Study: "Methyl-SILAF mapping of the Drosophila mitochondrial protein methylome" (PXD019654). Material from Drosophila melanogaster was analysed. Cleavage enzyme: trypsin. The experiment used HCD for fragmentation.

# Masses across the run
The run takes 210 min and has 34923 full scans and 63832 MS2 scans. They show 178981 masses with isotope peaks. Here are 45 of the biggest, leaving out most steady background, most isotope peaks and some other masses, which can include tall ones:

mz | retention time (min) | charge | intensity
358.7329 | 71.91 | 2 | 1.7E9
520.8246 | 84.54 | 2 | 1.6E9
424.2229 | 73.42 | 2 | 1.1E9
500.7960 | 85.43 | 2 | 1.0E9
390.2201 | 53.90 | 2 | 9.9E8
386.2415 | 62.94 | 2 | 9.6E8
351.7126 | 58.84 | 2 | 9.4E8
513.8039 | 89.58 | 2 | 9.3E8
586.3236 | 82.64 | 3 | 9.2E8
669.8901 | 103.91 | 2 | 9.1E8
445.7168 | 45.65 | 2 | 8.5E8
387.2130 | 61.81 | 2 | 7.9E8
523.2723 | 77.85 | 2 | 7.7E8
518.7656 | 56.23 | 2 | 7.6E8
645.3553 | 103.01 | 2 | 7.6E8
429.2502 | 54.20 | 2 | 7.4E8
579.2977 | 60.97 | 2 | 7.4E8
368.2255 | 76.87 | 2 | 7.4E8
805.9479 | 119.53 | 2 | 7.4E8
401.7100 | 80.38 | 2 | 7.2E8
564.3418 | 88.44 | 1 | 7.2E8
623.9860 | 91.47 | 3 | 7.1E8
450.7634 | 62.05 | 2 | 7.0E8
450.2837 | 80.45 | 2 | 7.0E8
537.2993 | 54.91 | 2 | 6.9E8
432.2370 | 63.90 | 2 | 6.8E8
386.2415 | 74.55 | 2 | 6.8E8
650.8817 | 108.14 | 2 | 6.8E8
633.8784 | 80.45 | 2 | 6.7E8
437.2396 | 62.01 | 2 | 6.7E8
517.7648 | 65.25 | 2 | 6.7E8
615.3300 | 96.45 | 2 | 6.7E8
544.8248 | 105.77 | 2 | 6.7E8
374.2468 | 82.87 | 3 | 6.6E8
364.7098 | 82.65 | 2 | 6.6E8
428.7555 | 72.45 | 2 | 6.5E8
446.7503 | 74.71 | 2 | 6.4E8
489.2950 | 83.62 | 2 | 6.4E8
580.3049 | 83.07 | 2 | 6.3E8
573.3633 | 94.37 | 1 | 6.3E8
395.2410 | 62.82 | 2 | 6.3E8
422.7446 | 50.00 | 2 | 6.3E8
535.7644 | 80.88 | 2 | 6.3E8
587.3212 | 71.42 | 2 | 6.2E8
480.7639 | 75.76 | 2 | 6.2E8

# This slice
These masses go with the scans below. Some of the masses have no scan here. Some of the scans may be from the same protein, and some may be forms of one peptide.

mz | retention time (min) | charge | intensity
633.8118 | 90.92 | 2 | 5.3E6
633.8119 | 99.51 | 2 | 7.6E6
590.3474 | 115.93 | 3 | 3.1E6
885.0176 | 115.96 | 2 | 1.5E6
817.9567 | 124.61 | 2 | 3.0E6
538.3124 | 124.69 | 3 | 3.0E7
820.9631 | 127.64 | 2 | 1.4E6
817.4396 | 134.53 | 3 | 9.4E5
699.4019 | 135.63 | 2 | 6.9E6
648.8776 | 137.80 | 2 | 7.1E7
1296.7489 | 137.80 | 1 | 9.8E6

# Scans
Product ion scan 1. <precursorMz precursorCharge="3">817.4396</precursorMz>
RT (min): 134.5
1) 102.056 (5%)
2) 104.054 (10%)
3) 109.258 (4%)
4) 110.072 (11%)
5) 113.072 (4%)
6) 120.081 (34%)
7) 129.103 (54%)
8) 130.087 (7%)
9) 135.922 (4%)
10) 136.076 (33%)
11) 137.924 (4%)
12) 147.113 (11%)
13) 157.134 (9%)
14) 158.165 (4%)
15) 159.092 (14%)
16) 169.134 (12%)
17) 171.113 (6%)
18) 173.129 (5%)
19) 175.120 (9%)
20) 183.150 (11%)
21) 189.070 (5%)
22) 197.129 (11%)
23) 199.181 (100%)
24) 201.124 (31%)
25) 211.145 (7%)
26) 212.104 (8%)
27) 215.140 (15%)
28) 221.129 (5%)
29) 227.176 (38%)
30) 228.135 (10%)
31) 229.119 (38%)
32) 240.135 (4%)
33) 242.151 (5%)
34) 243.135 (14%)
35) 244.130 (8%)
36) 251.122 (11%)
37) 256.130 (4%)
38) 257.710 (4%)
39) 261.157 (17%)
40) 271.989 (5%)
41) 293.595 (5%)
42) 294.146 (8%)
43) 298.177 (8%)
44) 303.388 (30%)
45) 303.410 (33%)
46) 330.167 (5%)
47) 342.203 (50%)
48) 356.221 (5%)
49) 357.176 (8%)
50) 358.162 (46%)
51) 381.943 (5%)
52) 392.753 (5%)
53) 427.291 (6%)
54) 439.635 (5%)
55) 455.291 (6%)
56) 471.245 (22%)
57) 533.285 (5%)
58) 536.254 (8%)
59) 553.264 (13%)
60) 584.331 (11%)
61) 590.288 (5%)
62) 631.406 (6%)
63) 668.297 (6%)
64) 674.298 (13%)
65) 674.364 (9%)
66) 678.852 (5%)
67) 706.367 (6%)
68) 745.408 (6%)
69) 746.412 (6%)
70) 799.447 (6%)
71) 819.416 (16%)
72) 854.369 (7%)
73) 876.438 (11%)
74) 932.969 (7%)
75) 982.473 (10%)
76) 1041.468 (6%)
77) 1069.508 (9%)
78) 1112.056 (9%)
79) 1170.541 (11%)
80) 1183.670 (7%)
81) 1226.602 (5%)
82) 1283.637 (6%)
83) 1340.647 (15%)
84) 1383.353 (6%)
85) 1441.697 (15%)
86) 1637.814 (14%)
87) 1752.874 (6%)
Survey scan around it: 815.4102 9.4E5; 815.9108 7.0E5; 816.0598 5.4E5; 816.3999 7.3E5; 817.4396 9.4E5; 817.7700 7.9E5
Ion assignments:
y1 +K: 147.113
y2 +N: 261.157
y4 +YE: 553.264
y5 +D: 668.297
y6 +W: 854.369
y7 +K: 982.473
y8 +S: 1069.508
y9 +T: 1170.541
y10 +L: 1283.637
y11 +G: 1340.647
y12 +T: 1441.697
y14 +PV: 1637.814
y14^2: 819.416
y15^2 +N: 876.438
y16^2 +I: 932.969
b2 +II: 227.176
b3 +D: 342.203
b4 +L: 455.291
b5 +E: 584.331
y1-H2O: 129.103
y1-NH3: 130.087
y2-NH3: 244.130
a2: 199.181
a4: 427.291
int. PVT: 298.177
int. LEI: 356.221
int. EIN: 357.176
int. DLE: 358.162
int. IDLE: 471.245
imm E: 102.056
imm Y: 136.076
imm W: 159.092
Sequences that fit:
1. IIDLEINPVTGLTSKWDYENK picked at isotope +2 (90%)
From: Cytochrome c oxidase subunit 4 (COX4, Q9VIQ8)

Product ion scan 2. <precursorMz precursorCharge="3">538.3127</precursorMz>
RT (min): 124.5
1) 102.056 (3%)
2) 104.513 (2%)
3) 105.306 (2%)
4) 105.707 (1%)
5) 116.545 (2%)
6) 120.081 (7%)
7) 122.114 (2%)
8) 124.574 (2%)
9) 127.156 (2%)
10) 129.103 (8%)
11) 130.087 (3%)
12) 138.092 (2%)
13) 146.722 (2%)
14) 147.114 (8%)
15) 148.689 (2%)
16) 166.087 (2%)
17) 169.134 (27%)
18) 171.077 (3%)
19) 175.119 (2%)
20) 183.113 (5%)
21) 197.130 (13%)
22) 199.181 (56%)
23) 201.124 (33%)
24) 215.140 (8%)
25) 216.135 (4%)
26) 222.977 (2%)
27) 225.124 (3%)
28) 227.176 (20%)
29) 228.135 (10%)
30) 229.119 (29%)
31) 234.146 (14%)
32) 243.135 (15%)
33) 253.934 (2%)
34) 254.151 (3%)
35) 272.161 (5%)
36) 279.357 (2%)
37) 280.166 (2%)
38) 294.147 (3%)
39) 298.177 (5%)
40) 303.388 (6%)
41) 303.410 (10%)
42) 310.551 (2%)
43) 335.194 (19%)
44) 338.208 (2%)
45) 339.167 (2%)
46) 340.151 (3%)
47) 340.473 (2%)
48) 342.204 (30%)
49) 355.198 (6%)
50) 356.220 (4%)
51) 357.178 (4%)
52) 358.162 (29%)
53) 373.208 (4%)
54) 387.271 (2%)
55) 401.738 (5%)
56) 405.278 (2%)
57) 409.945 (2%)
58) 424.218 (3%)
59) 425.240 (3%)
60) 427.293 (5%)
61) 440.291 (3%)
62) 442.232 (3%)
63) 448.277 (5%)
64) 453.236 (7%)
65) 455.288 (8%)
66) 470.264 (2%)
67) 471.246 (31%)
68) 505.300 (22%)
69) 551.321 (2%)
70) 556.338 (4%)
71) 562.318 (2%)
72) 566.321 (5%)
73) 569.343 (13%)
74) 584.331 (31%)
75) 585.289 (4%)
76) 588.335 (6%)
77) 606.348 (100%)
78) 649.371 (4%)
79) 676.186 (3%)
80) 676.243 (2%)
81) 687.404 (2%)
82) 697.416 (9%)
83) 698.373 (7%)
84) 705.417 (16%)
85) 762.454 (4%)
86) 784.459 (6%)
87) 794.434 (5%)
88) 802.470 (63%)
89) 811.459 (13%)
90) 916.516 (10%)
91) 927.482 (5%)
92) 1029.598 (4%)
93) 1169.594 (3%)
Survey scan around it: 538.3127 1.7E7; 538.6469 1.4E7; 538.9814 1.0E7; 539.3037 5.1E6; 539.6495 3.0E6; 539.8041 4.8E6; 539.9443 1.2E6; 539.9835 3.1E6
Ion assignments:
y1 +K: 147.114
y2 +S: 234.146
y3 +T: 335.194
y4 +L: 448.277
y5 +G: 505.300
y6 +T: 606.348
y7 +V: 705.417
y8 +P: 802.470
y8^2: 401.738
y9 +N: 916.516
y10 +I: 1029.598
b2 +II: 227.176
b3 +D: 342.204
b4 +L: 455.288
b5 +E: 584.331
b6 +I: 697.416
b7 +N: 811.459
y1-H2O: 129.103
y1-NH3: 130.087
y2-H2O: 216.135
y6-H2O: 588.335
y7-H2O: 687.404
y8-H2O: 784.459
b5-H2O: 566.321
b7-NH3: 794.434
a2: 199.181
a4: 427.293
a5: 556.338
int. PV-CO: 169.134
int. VT-H2O: 183.113
int. PV: 197.130
int. VT: 201.124
int. LT: 215.140
int. LE-H2O: 225.124
int. IN: 228.135
int. ID: 229.119
int. LE: 243.135
int. TGL-H2O: 254.151
int. TGL: 272.161
int. PVT-H2O: 280.166
int. PVT: 298.177
int. LEI-H2O: 338.208
int. EIN-H2O: 339.167
int. DLE-H2O: 340.151
int. PVTG: 355.198
int. LEI: 356.220
int. EIN: 357.178
int. DLE: 358.162
int. TGLT: 373.208
int. LEIN: 470.264
int. IDLE: 471.246
imm E: 102.056
Sequences that fit:
1. IIDLEINPVTGLTSK (99%)
From: Cytochrome c oxidase subunit 4 (COX4, Q9VIQ8)

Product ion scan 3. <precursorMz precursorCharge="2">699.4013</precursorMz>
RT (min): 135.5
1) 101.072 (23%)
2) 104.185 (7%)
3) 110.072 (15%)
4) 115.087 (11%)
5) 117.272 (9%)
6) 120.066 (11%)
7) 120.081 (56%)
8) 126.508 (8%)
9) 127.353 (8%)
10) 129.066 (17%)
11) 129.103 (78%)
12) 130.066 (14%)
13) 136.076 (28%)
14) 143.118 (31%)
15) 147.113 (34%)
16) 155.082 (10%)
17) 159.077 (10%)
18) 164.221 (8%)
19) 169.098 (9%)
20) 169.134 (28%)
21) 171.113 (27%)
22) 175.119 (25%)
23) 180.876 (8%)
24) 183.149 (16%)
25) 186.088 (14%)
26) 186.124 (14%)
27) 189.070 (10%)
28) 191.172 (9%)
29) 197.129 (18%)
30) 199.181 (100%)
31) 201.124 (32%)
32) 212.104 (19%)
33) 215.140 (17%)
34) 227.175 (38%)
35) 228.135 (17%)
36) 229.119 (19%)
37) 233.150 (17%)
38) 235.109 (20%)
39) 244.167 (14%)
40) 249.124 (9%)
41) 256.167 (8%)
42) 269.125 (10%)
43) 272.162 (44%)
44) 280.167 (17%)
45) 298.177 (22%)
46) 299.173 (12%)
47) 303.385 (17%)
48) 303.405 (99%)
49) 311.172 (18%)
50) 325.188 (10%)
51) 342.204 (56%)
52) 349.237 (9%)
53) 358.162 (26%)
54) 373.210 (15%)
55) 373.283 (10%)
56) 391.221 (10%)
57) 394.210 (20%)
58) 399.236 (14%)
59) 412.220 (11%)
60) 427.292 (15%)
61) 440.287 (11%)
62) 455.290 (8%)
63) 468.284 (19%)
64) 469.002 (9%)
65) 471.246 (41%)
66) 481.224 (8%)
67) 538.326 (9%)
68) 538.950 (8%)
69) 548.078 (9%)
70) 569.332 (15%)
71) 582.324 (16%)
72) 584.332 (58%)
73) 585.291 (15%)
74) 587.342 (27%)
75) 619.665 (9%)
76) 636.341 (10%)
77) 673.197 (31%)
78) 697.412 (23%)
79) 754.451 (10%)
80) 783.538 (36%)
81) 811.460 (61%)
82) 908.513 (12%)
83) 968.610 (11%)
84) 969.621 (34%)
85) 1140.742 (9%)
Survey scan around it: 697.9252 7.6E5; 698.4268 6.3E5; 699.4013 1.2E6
Compared with scan 2, this peptide measures about 215.13 Da lighter. Shared peaks include scan 2's b2, b3, b4, b5, b6 and b7. Moved by the same mass: that scan's y3 to 120.066 (y1 here), y4 to 233.150 (y2 here), y6 to 391.221 (y4 here), y8 to 587.342 (y6 here).
Ion assignments:
y1 +T: 120.066
y2 +L: 233.150
y4 +TG: 391.221
y6 +PV: 587.342
b2 +II: 227.175
b3 +D: 342.204
b4 +L: 455.290
b5 +E: 584.332
b6 +I: 697.412
b7 +N: 811.460
b8 +P: 908.513
y2-H2O: 215.140
y3-H2O: 272.162
y4-H2O: 373.210
y6-H2O: 569.332
a2: 199.181
a4: 427.292
int. PVT-H2O: 280.167
int. PVT: 298.177
int. NPV: 311.172
int. INP: 325.188
int. DLE: 358.162
int. NPVT: 412.220
int. PVTGL: 468.284
int. IDLE: 471.246
Sequences that fit:
1. IIDLEINPVTGLT (99%)
From: Cytochrome c oxidase subunit 4 (COX4, Q9VIQ8)

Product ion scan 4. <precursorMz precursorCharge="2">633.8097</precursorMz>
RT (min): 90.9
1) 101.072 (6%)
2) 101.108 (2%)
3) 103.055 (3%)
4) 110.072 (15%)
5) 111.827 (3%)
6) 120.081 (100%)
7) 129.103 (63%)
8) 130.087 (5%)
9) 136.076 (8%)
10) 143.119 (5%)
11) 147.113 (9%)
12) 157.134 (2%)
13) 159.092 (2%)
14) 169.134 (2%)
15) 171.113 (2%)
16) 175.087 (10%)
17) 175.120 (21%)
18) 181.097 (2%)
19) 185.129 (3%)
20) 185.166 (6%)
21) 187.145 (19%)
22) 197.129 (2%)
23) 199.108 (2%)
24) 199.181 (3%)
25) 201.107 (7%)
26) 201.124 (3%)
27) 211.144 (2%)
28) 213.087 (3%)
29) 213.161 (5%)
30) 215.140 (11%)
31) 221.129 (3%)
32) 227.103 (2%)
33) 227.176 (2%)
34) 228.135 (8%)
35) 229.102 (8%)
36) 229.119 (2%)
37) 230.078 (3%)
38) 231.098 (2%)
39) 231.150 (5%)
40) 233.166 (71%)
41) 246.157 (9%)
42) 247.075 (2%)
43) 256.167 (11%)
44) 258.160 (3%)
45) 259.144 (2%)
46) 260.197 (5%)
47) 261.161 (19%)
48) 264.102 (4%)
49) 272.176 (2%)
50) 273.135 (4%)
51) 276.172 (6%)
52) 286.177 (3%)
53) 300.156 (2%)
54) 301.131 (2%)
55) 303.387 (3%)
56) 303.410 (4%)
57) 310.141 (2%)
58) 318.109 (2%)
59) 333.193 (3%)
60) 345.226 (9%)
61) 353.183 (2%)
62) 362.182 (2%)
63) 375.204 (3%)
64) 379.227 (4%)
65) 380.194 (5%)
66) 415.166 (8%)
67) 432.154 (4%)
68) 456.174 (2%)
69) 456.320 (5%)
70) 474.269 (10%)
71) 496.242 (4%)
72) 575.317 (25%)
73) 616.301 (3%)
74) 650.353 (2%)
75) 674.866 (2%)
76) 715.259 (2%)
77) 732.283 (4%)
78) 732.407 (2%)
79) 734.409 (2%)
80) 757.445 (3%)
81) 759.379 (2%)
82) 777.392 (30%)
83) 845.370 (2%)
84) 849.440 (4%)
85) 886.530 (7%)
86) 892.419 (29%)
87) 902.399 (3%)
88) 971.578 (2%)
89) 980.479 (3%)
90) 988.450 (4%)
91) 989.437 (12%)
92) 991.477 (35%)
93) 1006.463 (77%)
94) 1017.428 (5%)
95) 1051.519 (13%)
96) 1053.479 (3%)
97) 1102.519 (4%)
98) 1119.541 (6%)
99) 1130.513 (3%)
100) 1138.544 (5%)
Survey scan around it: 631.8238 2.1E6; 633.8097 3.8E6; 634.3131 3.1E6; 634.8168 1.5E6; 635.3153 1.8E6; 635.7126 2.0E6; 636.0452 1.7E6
Ion assignments:
y1 +K: 147.113
y8: 1006.463
y9 +L: 1119.541
b2 +FL: 261.161
b6: 777.392
y1-H2O: 129.103
y1-NH3: 130.087
y8-NH3: 989.437
b6-H2O: 759.379
b8-NH3: 988.450
b9-H2O: 1102.519
a2: 233.166
a3: 380.194
imm Q: 101.072
imm K: 101.108
imm F: 120.081
Sequences that fit:
1. FLM(ox)QQINNN(deam)K (55%)
2. FLM(ox)QQIN(deam)NNK (15%)
3. FLM(ox)QQINN(deam)NK (5%)
The site of the modification is ambiguous.
From: E3 ubiquitin-protein ligase listerin (Ltn1, Q9VW09), if the peptide is right

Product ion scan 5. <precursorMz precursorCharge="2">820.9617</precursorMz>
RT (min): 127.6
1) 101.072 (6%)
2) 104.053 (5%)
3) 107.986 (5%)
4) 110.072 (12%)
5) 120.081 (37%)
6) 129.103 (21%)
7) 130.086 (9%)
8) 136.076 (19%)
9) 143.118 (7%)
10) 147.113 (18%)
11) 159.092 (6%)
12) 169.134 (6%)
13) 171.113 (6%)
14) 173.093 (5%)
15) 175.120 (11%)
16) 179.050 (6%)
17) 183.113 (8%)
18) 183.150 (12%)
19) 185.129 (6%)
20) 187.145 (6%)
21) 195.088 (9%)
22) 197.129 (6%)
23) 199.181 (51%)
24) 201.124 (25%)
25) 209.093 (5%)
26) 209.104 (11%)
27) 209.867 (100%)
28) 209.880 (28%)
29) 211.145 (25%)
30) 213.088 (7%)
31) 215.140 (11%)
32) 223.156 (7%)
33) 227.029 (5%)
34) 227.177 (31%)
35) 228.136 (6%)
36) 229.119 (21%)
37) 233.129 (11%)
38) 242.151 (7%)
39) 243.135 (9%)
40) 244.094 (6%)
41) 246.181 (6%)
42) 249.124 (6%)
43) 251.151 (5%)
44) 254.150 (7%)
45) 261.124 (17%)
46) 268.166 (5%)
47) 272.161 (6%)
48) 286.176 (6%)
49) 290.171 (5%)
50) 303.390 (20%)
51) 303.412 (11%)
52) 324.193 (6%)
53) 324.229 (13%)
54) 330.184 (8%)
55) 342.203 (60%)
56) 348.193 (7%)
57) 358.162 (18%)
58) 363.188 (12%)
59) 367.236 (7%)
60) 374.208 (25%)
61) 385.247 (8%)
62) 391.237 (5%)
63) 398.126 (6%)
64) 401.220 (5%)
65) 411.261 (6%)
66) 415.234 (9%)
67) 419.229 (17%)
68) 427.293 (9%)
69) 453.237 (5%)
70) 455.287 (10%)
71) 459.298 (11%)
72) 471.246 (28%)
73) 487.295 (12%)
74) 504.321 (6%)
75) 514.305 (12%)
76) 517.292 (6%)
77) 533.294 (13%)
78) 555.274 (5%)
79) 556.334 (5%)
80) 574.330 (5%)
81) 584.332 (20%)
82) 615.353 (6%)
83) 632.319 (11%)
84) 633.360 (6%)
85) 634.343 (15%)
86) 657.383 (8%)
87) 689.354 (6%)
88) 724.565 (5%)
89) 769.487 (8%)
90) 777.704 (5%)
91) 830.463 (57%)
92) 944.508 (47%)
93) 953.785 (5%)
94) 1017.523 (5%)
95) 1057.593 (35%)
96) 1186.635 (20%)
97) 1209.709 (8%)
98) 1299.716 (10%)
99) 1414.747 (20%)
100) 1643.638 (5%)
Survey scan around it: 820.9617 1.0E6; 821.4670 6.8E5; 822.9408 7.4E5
Relative to scan 2, the neutral mass is about 27.99 Da heavier. Shared peaks include scan 2's b2, b3, b4, b5 and y1. Shifted by that mass: that scan's y3 to 363.188, y5 to 533.294, y6 to 634.343, y8 to 830.463, y9 to 944.508.
Ion assignments:
y1 +K: 147.113
y3 +TS(fo): 363.188
y5 +GL: 533.294
y6 +T: 634.343
y8 +PV: 830.463
y9 +N: 944.508
y10 +I: 1057.593
y11 +E: 1186.635
y12 +L: 1299.716
y13 +D: 1414.747
b2 +II: 227.177
b3 +D: 342.203
b4 +L: 455.287
b5 +E: 584.332
y1-H2O: 129.103
y1-NH3: 130.086
b3-H2O: 324.193
a2: 199.181
a4: 427.293
a5: 556.334
int. TGL-H2O: 254.150
int. TGL: 272.161
int. DLE: 358.162
int. IDLE: 471.246
Sequences that fit:
1. IIDLEINPVTGLTS(fo)K (70%)
2. IIDLEINPVTGLT(fo)SK (20%)
The site of the modification is ambiguous.
From: Cytochrome c oxidase subunit 4 (COX4, Q9VIQ8)

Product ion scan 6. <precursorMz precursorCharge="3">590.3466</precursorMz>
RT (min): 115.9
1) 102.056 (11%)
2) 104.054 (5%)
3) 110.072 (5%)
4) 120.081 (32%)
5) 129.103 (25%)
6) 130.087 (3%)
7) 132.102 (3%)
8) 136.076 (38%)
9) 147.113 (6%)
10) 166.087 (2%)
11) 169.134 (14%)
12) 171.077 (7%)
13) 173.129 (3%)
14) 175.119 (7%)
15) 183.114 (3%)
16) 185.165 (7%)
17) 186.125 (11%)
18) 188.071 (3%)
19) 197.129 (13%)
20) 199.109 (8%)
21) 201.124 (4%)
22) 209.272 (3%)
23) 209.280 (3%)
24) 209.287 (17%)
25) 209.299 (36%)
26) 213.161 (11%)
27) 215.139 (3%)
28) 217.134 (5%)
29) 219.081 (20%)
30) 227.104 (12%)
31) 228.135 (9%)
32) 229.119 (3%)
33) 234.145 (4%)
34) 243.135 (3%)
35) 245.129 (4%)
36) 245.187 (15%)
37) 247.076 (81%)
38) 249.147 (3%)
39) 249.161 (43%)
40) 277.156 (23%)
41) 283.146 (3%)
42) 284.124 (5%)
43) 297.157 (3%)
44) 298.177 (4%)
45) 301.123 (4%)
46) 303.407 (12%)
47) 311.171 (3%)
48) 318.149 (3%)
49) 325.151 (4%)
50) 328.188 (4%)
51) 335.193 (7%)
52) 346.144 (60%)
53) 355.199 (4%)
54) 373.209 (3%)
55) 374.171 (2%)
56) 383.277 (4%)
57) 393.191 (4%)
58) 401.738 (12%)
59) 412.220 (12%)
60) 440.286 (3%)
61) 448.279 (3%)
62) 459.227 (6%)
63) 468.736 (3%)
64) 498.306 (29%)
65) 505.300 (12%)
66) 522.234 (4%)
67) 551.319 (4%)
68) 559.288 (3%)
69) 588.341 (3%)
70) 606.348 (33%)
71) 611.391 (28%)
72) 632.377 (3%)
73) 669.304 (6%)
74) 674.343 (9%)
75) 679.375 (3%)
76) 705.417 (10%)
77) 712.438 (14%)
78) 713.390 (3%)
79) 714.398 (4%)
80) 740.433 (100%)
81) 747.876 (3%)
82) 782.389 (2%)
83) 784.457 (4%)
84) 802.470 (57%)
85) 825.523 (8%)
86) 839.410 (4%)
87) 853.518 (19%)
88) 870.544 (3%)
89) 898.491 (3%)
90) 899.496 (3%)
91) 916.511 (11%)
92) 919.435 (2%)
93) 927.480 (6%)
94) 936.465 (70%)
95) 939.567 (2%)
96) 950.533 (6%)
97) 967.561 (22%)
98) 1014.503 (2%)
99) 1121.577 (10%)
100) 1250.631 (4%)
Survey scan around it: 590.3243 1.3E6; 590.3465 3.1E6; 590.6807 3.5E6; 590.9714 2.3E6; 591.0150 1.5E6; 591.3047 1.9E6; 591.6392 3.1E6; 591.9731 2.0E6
Against scan 2, this peptide measures about 156.10 Da heavier. Recurring here: scan 2's y3, y4, y5, y6, y7, y8, y8^2 and y9. Moved by the same mass: scan 2's b2 to 383.277 (b3 here), b3 to 498.306 (b4 here), b4 to 611.391 (b5 here), b5 to 740.433 (b6 here), b6 to 853.518 (b7 here).
Ion assignments:
y1 +K: 147.113
y2 +S: 234.145
y3 +T: 335.193
y4 +L: 448.279
y5 +G: 505.300
y6 +T: 606.348
y7 +V: 705.417
y8 +P: 802.470
y8^2: 401.738
y9 +N: 916.511
b3 +RII: 383.277
b4 +D: 498.306
b5 +L: 611.391
b6 +E: 740.433
b7 +I: 853.518
b8 +N: 967.561
y1-H2O: 129.103
y1-NH3: 130.087
y6-H2O: 588.341
y8-H2O: 784.457
b8-NH3: 950.533
a6: 712.438
a7: 825.523
a8: 939.567
int. PVT: 298.177
int. NPV: 311.171
int. PVTG: 355.199
int. TGLT: 373.209
int. NPVT: 412.220
imm E: 102.056
Sequences that fit:
1. RIIDLEINPVTGLTSK (99%)
From: Cytochrome c oxidase subunit 4 (COX4, Q9VIQ8)

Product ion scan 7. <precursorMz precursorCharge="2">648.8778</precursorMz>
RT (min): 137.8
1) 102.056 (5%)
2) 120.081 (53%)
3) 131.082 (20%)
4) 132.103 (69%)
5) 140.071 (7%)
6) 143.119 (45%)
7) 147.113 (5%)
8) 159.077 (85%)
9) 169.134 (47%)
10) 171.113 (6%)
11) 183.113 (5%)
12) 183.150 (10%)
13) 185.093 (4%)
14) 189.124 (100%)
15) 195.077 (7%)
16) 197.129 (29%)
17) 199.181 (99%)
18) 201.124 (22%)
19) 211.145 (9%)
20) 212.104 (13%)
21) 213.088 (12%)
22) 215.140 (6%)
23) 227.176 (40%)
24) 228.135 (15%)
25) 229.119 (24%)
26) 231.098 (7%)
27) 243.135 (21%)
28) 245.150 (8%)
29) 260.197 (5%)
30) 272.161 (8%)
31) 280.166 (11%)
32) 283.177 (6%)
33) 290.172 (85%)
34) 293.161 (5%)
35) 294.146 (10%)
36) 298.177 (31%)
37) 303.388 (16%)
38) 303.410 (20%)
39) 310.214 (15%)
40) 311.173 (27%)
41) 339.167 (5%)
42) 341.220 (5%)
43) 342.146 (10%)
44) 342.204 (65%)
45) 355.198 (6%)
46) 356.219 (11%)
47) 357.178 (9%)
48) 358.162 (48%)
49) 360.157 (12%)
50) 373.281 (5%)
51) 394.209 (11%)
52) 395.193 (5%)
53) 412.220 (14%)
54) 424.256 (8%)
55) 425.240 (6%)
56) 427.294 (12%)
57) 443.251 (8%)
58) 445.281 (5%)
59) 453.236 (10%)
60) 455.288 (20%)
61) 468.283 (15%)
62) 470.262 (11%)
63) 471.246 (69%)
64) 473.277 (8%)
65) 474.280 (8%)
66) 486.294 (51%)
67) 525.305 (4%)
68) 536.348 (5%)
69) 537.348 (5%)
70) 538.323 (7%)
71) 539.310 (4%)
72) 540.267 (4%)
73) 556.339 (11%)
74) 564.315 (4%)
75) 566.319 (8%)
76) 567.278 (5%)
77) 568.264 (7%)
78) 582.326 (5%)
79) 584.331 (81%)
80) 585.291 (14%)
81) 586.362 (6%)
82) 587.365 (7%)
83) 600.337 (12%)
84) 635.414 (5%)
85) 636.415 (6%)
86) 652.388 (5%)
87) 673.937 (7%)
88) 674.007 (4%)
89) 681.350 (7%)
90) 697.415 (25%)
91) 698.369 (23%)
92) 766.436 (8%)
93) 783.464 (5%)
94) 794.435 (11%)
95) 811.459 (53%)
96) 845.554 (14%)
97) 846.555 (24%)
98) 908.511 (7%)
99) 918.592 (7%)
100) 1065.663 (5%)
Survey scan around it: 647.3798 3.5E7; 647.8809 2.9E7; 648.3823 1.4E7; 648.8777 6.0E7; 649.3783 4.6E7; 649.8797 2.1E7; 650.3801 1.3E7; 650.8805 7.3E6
Against scan 3, the neutral mass is about 101.05 Da lighter. Recurring here: that scan's b2, b3, b4, b5, b6, b7 and b8. Shifted by that mass: that scan's y2 to 132.103 (y1 here), y4 to 290.172 (y3 here), y6 to 486.294 (y5 here).
Ion assignments:
y1 +L: 132.103
y2 +G: 189.124
y3 +T: 290.172
y5 +PV: 486.294
y6 +N: 600.337
b2 +II: 227.176
b3 +D: 342.204
b4 +L: 455.288
b5 +E: 584.331
b6 +I: 697.415
b7 +N: 811.459
b8 +P: 908.511
y2-H2O: 171.113
y3-H2O: 272.161
y5-H2O: 468.283
y6-H2O: 582.326
b5-H2O: 566.319
b7-NH3: 794.435
a2: 199.181
a4: 427.294
a5: 556.339
a7: 783.464
int. TG-CO: 131.082
int. TG: 159.077
int. PV-CO: 169.134
int. VT-H2O: 183.113
int. PV: 197.129
int. VT: 201.124
int. NP: 212.104
int. LE-CO: 215.140
int. IN: 228.135
int. ID: 229.119
int. LE: 243.135
int. PVT-H2O: 280.166
int. PVT: 298.177
int. NPV: 311.173
int. EIN-H2O: 339.167
int. PVTG: 355.198
int. LEI: 356.219
int. EIN: 357.178
int. DLE: 358.162
int. NPVT: 412.220
int. INPV: 424.256
int. LEIN: 470.262
int. IDLE: 471.246
imm E: 102.056
Sequences that fit:
1. IIDLEINPVTGL (99%)
From: Cytochrome c oxidase subunit 4 (COX4, Q9VIQ8)

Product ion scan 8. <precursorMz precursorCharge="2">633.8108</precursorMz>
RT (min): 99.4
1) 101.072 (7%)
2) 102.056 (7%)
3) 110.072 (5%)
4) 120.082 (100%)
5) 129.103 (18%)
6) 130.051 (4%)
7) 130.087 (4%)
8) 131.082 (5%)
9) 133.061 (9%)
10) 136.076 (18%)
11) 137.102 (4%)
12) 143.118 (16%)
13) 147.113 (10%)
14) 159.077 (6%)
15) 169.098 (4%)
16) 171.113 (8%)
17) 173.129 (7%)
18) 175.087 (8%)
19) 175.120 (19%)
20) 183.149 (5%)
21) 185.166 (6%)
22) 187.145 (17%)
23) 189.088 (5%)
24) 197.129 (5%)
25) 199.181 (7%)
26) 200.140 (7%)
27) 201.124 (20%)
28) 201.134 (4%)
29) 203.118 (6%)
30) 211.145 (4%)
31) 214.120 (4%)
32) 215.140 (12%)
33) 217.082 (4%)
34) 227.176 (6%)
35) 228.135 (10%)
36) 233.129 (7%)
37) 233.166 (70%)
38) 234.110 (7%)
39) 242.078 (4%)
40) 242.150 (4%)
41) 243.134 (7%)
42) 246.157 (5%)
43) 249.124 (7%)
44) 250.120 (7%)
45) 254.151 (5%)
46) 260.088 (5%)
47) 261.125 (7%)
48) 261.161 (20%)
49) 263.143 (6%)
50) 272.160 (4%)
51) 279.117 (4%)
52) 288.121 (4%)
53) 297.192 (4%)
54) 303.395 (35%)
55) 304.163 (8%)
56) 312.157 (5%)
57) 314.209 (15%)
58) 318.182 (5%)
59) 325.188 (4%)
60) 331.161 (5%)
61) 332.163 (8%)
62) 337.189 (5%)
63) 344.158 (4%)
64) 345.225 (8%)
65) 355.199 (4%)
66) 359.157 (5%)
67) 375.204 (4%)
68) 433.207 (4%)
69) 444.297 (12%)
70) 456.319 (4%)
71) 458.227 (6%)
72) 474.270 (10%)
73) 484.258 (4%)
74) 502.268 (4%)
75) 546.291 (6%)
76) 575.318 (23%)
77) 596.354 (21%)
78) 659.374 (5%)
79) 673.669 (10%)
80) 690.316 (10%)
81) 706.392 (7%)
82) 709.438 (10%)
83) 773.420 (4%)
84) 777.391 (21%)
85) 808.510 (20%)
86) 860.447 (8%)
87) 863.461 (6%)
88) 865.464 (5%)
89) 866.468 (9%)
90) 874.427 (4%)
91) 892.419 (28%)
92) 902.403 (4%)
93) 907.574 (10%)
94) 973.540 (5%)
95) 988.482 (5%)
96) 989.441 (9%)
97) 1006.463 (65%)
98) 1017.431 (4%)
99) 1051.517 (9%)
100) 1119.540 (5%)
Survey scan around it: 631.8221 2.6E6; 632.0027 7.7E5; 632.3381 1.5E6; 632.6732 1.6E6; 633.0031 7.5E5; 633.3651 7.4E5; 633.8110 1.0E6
Ion assignments:
y1 +K: 147.113
y8: 1006.463
y9 +L: 1119.540
b2 +FL: 261.161
b6: 777.391
y1-H2O: 129.103
y1-NH3: 130.087
y3-NH3: 359.157
y8-NH3: 989.441
b7-NH3: 874.427
a2: 233.166
imm Q: 101.072
imm F: 120.082
Sequences that fit:
1. FLM(ox)QQINNN(deam)K (35%)
From: E3 ubiquitin-protein ligase listerin (Ltn1, Q9VW09), if the peptide is right

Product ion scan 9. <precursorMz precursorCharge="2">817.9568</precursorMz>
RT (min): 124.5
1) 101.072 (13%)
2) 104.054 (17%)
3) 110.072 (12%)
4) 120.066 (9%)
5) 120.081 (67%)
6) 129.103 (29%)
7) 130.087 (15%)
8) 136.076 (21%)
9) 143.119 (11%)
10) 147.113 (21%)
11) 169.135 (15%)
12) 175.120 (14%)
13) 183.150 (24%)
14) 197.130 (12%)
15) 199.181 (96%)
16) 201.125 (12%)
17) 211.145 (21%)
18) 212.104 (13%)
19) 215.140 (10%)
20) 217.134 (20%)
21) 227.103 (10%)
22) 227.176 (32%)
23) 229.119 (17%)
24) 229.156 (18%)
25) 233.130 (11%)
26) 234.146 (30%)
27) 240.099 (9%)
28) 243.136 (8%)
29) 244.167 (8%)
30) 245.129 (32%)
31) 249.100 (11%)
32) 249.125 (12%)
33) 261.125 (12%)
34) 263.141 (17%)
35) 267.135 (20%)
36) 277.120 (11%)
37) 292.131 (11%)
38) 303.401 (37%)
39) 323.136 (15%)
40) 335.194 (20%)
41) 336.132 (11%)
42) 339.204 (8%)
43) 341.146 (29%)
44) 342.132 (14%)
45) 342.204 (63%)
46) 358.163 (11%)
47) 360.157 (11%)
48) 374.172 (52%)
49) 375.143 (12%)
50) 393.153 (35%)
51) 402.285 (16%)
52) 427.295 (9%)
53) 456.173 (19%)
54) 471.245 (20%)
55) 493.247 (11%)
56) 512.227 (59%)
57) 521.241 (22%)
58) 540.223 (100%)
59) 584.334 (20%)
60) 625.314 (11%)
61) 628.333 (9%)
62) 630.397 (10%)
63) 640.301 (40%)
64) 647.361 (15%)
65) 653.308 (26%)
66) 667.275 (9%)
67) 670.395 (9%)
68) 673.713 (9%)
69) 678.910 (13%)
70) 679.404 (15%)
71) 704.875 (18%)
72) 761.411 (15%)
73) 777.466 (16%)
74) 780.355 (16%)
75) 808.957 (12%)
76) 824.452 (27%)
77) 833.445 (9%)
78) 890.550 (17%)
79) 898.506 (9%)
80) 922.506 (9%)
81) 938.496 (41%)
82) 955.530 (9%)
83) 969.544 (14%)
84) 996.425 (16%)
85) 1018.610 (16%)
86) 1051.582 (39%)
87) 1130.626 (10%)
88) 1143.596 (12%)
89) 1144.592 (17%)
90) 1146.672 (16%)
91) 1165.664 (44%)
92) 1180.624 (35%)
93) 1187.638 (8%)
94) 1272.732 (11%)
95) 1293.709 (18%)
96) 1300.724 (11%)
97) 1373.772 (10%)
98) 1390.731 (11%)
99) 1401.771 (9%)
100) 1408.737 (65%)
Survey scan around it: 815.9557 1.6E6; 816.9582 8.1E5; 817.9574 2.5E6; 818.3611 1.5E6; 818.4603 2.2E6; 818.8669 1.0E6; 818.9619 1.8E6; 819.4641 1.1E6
Ion assignments: -
Sequences that fit: unknown

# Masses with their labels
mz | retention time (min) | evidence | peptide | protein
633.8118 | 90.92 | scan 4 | FLM(ox)QQINNN(deam)K (uncertain) | Ltn1, if the peptide is right
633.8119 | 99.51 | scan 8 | FLM(ox)QQINNN(deam)K (only a guess) | Ltn1, if the peptide is right
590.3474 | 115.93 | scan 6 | RIIDLEINPVTGLTSK | COX4
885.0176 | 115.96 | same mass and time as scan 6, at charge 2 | RIIDLEINPVTGLTSK | COX4
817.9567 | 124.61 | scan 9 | not assigned | -
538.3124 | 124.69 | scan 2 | IIDLEINPVTGLTSK | COX4
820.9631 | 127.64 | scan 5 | IIDLEINPVTGLTS(fo)K (site uncertain) | COX4
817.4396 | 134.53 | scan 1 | IIDLEINPVTGLTSKWDYENK picked at isotope +2 | COX4
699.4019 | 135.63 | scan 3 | IIDLEINPVTGLT | COX4
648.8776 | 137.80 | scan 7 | IIDLEINPVTGL | COX4
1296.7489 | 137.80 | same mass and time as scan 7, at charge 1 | IIDLEINPVTGL | COX4

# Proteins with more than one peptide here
- Scans 1, 2, 3, 5, 6 and 7: 5 peptides of Cytochrome c oxidase subunit 4 (COX4, Q9VIQ8). These scans cover residues 157-178 of its 182 residues.